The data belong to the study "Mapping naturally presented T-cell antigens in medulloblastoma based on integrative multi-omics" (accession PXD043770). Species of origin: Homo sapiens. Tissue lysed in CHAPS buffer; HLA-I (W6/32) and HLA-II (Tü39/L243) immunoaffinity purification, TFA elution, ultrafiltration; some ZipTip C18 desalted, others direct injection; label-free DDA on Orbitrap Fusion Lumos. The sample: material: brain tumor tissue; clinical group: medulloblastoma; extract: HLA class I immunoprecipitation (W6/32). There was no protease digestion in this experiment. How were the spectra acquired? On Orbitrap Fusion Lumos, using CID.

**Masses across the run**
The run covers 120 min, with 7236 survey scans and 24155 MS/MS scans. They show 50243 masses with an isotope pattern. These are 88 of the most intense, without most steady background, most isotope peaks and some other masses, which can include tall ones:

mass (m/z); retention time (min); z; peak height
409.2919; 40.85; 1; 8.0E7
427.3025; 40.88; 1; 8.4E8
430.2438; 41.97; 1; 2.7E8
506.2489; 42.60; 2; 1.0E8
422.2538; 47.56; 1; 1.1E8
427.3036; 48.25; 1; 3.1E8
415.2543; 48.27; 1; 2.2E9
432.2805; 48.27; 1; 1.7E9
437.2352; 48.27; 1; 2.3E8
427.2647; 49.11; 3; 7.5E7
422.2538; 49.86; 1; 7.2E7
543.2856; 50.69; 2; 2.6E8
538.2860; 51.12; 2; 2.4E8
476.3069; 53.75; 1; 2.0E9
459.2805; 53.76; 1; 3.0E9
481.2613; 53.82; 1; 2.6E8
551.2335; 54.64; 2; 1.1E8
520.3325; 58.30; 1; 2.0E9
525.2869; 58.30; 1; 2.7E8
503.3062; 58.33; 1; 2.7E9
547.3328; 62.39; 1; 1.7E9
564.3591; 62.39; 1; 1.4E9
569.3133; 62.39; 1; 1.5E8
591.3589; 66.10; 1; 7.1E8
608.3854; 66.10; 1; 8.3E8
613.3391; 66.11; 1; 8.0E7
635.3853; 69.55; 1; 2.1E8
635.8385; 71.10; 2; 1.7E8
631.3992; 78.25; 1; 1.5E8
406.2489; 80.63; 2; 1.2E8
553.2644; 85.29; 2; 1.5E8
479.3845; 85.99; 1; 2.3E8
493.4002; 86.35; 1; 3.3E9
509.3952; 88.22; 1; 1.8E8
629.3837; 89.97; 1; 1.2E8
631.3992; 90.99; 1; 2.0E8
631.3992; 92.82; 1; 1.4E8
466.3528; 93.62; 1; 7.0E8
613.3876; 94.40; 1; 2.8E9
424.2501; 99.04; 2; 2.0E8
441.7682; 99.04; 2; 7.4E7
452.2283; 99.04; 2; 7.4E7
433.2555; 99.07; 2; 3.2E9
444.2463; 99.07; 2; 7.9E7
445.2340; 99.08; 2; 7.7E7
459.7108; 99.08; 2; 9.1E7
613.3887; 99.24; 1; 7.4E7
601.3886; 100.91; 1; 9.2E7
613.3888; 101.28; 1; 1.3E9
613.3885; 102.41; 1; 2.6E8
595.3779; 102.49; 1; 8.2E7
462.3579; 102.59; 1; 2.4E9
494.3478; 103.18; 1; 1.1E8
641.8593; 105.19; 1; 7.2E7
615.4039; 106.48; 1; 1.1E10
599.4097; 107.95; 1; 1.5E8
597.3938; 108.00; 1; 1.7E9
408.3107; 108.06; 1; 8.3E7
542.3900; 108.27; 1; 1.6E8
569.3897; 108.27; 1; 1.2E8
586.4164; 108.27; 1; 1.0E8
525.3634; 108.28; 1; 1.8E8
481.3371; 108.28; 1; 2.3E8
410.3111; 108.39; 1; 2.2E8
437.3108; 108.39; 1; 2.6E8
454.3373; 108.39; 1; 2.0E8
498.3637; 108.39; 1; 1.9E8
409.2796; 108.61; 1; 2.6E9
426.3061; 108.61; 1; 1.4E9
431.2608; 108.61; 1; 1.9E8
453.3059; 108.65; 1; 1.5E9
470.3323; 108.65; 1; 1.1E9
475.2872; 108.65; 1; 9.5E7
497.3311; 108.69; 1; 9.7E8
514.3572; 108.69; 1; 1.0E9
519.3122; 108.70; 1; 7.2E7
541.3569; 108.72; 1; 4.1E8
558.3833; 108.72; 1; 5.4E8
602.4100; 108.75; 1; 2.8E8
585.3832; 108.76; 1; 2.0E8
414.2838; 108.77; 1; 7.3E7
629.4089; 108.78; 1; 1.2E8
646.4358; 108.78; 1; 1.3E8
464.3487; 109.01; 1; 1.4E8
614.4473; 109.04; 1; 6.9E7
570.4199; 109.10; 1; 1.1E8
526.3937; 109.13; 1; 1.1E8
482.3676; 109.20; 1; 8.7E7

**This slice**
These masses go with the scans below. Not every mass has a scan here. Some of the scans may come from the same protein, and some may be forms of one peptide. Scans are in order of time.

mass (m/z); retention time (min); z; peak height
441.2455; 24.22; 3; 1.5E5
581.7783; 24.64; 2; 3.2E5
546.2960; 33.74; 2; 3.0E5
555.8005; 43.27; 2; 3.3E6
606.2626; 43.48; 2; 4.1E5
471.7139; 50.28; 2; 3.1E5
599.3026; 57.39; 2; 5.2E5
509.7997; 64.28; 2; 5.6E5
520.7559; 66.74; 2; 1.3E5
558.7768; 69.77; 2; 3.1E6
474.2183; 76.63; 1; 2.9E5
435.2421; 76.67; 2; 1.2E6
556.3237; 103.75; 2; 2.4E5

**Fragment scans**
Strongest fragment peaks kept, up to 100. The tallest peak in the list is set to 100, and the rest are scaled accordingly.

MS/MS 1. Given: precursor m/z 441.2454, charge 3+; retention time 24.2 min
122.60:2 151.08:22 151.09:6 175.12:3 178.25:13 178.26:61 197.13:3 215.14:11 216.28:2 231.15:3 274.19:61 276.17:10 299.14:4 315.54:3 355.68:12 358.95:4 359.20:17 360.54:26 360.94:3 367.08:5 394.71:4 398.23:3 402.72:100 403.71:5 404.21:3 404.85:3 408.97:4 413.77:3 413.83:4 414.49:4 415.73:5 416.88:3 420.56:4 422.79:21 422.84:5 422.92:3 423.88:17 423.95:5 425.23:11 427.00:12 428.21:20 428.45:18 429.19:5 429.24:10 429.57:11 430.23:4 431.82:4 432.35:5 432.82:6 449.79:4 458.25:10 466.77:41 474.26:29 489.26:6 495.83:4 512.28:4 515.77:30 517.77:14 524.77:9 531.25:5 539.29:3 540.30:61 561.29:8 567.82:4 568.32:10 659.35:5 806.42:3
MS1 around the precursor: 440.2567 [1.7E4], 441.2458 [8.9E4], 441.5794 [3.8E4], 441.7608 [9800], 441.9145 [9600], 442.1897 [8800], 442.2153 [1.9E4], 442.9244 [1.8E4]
Peak assignments: 175.12 = y1 | 274.19 = y2 | 359.20 = y6++ | 402.72 = y7++ | 466.77 = y8++ | 540.30 = y9++ | 360.54 = y9+++ | 398.23 = y10+++ | 524.77 = b9++ | 458.25 = y8-NH3++ | 415.73 = b7-H2O++ | 515.77 = b9-H2O++ | 215.14 = a2 | 276.17 = internal FK
Best match: EIFKSSRAEVR - very strong, 99%

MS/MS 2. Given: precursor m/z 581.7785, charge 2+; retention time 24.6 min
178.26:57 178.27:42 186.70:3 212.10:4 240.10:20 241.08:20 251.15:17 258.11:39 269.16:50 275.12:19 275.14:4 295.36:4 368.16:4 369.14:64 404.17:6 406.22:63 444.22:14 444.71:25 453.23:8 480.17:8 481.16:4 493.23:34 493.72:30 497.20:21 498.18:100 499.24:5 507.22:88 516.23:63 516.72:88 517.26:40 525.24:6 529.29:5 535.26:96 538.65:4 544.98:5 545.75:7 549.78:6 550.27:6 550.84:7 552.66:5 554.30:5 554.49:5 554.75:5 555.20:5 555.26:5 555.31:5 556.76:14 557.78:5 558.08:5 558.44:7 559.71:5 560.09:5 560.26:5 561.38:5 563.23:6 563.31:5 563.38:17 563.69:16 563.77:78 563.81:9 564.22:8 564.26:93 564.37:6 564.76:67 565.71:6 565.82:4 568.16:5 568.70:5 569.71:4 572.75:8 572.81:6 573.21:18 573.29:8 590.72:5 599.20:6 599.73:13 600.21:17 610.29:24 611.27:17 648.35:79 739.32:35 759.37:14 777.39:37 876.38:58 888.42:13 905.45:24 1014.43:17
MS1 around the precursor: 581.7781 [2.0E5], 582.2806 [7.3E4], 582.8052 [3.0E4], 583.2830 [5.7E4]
Peak assignments: 269.16 = y2 | 406.22 = y3 | 535.26 = y4 | 648.35 = y5 | 777.39 = y6 | 905.45 = y7 | 453.23 = y7++ | 258.11 = b2 | 516.23 = b8++ | 251.15 = y2-H2O | 759.37 = y6-H2O | 888.42 = y7-NH3 | 444.22 = y7-H2O++ | 444.71 = y7-NH3++ | 240.10 = b2-H2O | 241.08 = b2-NH3 | 368.16 = b3-H2O | 369.14 = b3-NH3 | 497.20 = b4-H2O | 498.18 = b4-NH3 | 610.29 = b5-H2O | 611.27 = b5-NH3 | 739.32 = b6-H2O | 876.38 = b7-H2O | 1014.43 = b8-NH3 | 507.22 = b8-H2O++ | 275.12 = internal HH | 404.17 = internal EHH
Best match: QEQEIEHHL - very strong, 99%

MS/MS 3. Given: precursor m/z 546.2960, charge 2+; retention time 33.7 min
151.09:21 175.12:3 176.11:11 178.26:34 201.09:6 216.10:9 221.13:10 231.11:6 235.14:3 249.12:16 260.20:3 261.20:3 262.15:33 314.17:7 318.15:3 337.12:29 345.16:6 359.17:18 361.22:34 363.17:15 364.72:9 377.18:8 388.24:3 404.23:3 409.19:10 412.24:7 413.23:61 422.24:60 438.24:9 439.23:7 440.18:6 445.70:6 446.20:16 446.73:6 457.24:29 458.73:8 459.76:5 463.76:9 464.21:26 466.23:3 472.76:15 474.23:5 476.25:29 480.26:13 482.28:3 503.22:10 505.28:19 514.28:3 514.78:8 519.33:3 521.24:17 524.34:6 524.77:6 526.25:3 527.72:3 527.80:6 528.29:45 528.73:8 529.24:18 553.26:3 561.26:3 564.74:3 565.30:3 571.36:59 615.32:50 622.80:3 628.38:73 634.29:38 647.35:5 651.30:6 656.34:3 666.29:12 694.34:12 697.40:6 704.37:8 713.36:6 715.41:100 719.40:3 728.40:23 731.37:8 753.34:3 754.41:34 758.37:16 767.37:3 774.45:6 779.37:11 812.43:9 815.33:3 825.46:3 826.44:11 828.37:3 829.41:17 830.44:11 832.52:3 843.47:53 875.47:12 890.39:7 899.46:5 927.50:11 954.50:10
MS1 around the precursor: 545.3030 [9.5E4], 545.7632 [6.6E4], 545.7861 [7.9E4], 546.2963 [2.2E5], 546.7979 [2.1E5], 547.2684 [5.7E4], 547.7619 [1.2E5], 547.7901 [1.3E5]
Peak assignments: 175.12 = y1 | 262.15 = y2 | 361.22 = y3 | 571.36 = y5 | 628.38 = y6 | 715.41 = y7 | 843.47 = y8 | 422.24 = y8++ | 472.76 = y9++ | 249.12 = b2 | 377.18 = b3 | 464.21 = b4 | 521.24 = b5 | 731.37 = b7 | 830.44 = b8 | 697.40 = y7-H2O | 825.46 = y8-H2O | 826.44 = y8-NH3 | 413.23 = y8-H2O++ | 927.50 = y9-NH3 | 463.76 = y9-H2O++ | 231.11 = b2-H2O | 359.17 = b3-H2O | 446.20 = b4-H2O | 503.22 = b5-H2O | 713.36 = b7-H2O | 812.43 = b8-H2O | 899.46 = b9-H2O | 221.13 = a2
Best match: FTQSGPIVSR - very strong, 99%
Likely co-fragmented peptide: NTFISPQQR (2+, m/z 545.79): 216.10 = b2 | 363.17 = b3 | 476.25 = b4 | 528.29 = y4 | 615.32 = y5 | 728.40 = y6 | 875.47 = y7

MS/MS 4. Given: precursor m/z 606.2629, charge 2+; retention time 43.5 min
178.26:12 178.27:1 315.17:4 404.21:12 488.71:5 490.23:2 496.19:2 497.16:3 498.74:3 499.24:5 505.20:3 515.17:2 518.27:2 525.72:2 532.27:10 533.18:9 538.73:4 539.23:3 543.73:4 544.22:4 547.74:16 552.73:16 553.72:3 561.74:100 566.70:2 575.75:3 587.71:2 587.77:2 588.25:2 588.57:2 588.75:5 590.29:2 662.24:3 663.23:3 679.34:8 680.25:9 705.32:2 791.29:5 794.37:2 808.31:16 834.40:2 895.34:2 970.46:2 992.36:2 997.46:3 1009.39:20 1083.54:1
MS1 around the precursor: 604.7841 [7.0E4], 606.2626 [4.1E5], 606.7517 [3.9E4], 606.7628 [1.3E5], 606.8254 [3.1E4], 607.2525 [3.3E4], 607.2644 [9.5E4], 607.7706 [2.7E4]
Peak assignments: 404.21 = y4 | 532.27 = y5 | 679.34 = y6 | 794.37 = y7 | 533.18 = b5 | 680.25 = b6 | 808.31 = b7 | 895.34 = b8 | 1009.39 = b9 | 515.17 = b5-H2O | 662.24 = b6-H2O | 663.23 = b6-NH3 | 791.29 = b7-NH3 | 992.36 = b9-NH3 | 315.17 = internal SNI
Best match: ENSSDFQSNIA - very strong, 99%

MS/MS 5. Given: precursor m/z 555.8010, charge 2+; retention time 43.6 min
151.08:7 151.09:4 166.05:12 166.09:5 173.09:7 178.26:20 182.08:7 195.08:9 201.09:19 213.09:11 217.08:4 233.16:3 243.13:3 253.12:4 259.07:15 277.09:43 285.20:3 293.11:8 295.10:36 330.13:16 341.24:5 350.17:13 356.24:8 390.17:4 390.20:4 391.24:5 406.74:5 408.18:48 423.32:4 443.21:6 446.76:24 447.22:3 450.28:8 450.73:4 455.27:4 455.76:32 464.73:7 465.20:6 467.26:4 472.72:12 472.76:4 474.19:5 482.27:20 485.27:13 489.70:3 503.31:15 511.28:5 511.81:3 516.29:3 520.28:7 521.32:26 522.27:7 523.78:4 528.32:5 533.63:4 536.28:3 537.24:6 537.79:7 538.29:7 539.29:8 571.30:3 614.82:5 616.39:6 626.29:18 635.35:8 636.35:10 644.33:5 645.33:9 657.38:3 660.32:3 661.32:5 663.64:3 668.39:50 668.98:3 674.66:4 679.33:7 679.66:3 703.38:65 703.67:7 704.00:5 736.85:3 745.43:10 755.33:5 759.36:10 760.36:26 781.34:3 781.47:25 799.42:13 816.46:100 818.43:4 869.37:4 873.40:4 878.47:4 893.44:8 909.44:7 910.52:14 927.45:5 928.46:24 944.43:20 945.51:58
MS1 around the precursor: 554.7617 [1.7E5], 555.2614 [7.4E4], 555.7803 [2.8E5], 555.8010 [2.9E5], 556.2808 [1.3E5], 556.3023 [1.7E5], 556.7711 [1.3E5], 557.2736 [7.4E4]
Peak assignments: 166.09 = y1 | 450.28 = y3 | 521.32 = y4 | 668.39 = y5 | 781.47 = y6 | 391.24 = y6++ | 910.52 = y7 | 455.76 = y7++ | 520.28 = y8++ | 201.09 = b2 | 330.13 = b3 | 443.21 = b4 | 661.32 = b6 | 945.51 = b8 | 503.31 = y4-H2O | 446.76 = y7-H2O++ | 511.28 = y8-H2O++ | 173.09 = a2 | 356.24 = internal ARK | 390.20 = internal ELF
Best match: AEELFARKF - very strong, 99%
Likely co-fragmented peptide: KINEAFIEM(+15.99) (2+, m/z 555.78): 166.05 = y1 | 295.10 = y2 | 408.18 = y3 | 485.27 = b4 | 626.29 = y5 | 703.38 = b6 | 755.33 = y6 | 816.46 = b7 | 869.37 = y7

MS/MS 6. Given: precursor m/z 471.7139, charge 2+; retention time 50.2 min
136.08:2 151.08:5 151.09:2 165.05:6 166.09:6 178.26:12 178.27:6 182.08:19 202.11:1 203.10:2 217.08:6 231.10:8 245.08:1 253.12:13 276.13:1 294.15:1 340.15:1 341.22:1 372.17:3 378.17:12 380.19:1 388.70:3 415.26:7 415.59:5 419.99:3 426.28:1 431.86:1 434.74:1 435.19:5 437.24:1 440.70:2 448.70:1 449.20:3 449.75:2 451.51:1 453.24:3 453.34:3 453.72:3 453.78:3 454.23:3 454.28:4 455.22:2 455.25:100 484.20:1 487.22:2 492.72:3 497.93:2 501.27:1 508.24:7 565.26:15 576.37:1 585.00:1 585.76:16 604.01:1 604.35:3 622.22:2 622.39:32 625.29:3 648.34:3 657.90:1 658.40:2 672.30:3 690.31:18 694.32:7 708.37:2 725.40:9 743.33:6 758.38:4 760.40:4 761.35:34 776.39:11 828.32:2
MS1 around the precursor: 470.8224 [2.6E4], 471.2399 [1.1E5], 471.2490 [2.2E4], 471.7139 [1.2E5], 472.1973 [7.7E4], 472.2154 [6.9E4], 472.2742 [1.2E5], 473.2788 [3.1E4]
Peak assignments: 182.08 = y1 | 253.12 = y2 | 508.24 = y5 | 565.26 = y6 | 231.10 = b2 | 378.17 = b3 | 435.19 = b4 | 690.31 = b7 | 761.35 = b8 | 694.32 = y7-H2O | 672.30 = b7-H2O | 743.33 = b8-H2O | 203.10 = a2 | 136.08 = imm Y
Best match: TEFGPGTAY - very strong, 99%

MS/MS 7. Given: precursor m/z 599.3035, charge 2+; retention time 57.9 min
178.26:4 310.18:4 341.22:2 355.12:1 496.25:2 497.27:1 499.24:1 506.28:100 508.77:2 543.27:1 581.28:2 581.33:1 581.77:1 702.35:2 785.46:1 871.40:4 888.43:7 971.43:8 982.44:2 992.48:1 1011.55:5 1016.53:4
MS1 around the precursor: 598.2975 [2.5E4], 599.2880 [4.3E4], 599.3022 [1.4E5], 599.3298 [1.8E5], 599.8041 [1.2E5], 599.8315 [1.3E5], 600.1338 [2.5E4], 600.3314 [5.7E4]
Peak assignments: 310.18 = y2 | 496.25 = y3 | 971.43 = y7 | 341.22 = b3 | 702.35 = b6 | 888.43 = b7 | 1016.53 = b8 | 508.77 = b8++ | 871.40 = b7-NH3
Best match: ILNDM(+15.99)VWKY - very strong, 99%

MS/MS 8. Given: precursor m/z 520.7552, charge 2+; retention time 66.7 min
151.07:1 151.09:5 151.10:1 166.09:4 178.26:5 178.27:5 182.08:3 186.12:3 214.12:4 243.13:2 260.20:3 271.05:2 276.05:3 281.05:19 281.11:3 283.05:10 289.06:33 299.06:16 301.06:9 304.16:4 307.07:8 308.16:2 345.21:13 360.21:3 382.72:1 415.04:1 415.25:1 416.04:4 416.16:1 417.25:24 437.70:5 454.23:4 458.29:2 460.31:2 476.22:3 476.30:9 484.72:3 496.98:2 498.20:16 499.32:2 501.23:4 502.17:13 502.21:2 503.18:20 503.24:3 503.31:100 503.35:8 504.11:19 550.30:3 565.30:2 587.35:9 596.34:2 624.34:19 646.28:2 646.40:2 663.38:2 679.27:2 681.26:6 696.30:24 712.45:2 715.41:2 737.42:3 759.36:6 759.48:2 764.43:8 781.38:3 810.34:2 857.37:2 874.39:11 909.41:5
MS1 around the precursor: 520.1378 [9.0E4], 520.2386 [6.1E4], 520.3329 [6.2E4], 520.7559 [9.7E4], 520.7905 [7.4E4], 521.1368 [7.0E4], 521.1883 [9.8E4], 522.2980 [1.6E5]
Peak assignments: 345.21 = y3 | 565.30 = y5 | 476.22 = b4 | 696.30 = b6 | 810.34 = b7 | 909.41 = b8 | 679.27 = b6-NH3
Best match: AEFQGYNVL - strong, 90%

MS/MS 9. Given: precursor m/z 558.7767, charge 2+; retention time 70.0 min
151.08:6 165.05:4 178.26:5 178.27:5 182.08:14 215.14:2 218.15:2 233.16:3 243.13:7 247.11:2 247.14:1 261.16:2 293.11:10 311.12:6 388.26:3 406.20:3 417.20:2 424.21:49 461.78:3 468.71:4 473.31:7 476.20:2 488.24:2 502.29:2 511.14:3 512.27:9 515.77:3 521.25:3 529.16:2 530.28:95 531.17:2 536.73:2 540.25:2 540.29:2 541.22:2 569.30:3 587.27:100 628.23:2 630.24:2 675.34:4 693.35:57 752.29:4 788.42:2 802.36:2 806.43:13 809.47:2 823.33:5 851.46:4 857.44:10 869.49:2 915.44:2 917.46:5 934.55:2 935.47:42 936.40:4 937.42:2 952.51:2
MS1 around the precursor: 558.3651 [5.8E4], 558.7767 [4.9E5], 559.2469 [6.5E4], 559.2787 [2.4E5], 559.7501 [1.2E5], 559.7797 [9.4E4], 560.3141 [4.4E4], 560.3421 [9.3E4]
Peak assignments: 182.08 = y1 | 311.12 = y2 | 424.21 = y3 | 587.27 = y4 | 215.14 = b2 | 417.20 = b4 | 530.28 = b5 | 693.35 = b6 | 806.43 = b7 | 935.47 = b8 | 293.11 = y2-H2O | 406.20 = y3-H2O | 512.27 = b5-H2O | 675.34 = b6-H2O | 788.42 = b7-H2O | 917.46 = b8-H2O | 502.29 = a5 | 243.13 = internal LE
Best match: LTSDIYLEY - very strong, 99%

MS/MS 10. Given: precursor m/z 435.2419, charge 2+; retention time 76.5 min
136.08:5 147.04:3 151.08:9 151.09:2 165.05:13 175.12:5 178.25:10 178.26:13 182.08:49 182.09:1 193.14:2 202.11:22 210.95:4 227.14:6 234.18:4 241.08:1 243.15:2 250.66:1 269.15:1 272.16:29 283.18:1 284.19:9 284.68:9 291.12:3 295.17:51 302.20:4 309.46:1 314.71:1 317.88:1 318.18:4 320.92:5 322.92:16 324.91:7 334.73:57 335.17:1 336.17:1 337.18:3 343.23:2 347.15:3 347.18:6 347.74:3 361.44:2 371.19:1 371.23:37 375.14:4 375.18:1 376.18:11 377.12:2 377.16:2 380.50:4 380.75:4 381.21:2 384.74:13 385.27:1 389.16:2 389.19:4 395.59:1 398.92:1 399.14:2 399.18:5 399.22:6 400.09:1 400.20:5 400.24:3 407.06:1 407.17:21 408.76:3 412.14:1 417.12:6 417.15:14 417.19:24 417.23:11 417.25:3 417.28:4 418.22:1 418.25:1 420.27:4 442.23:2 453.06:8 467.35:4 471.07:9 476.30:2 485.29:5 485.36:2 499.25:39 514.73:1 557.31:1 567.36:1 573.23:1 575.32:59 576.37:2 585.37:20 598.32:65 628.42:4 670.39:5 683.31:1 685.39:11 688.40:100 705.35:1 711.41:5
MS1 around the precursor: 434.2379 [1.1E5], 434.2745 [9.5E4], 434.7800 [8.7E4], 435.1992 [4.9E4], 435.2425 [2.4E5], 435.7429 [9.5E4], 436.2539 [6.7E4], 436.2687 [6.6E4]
Peak assignments: 182.08 = y1 | 295.17 = y2 | 442.23 = y3 | 499.25 = y4 | 598.32 = y5 | 711.41 = y6 | 272.16 = b3 | 371.23 = b4 | 575.32 = b6 | 688.40 = b7 | 557.31 = b6-H2O | 670.39 = b7-H2O | 343.23 = a4 | 318.18 = internal GFI | 136.08 = imm Y
Best match: SAIVGFIY - very strong, 99%

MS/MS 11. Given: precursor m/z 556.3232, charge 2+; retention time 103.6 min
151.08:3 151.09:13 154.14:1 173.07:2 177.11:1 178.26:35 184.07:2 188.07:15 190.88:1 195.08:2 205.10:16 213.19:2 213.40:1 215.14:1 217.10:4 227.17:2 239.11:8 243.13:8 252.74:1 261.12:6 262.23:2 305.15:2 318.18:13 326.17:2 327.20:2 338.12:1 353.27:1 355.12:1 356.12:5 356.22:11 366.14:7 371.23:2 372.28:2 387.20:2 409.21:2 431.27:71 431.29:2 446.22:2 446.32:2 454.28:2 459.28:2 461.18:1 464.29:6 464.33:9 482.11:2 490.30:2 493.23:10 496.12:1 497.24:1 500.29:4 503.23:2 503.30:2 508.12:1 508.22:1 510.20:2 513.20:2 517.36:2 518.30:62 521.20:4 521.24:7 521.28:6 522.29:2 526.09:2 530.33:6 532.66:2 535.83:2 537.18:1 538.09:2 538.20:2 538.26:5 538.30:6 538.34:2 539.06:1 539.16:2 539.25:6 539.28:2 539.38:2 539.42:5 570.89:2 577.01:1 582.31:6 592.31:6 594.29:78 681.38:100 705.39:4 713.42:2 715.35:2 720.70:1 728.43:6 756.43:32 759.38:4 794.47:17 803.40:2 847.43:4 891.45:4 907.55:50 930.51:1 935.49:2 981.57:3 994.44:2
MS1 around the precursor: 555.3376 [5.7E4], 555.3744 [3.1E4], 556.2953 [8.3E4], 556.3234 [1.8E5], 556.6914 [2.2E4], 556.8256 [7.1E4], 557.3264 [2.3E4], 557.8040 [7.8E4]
Peak assignments: 205.10 = y1 | 318.18 = y2 | 431.27 = y3 | 530.33 = y4 | 756.43 = y6 | 243.13 = b2 | 356.22 = b3 | 582.31 = b5 | 681.38 = b6 | 794.47 = b7 | 907.55 = b8 | 215.14 = a2 | 227.17 = internal LL | 326.17 = internal PEV
Best match: IEIPEVLLW - very strong, 99%
Likely co-fragmented peptide: SFPFILLNY (2+, m/z 557.30): 409.21 = y3 | 522.29 = y4 | 592.31 = b5 | 705.39 = b6

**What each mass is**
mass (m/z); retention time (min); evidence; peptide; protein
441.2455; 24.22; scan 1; EIFKSSRAEVR; HNRNPH1 (or a close relative)
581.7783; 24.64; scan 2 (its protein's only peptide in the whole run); QEQEIEHHL; CCDC50 (rests on one peptide)
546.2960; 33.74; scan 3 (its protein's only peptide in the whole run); FTQSGPIVSR; GALNT9 (rests on one peptide)
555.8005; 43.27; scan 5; AEELFARKF; CLTC
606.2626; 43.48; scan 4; ENSSDFQSNIA; HNRNPH1
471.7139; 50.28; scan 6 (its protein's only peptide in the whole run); TEFGPGTAY; SH3GLB1 (rests on one peptide)
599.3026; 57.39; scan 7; ILNDM(+15.99)VWKY; MED23
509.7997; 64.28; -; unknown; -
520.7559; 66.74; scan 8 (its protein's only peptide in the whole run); AEFQGYNVL; MCM3AP (rests on one peptide)
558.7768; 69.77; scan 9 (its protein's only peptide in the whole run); LTSDIYLEY; AXIN2 (rests on one peptide)
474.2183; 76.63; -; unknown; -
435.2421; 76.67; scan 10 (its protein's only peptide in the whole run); SAIVGFIY; SPCS1 (rests on one peptide)
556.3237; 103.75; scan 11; IEIPEVLLW; RAPGEF1

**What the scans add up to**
- Scans 1 and 4: 2 peptides of Heterogeneous nuclear ribonucleoprotein H (HNRNPH1, P31943). These scans cover residues 182-192 and 439-449 of its 449 residues. 1 of the peptides could also come from a close relative.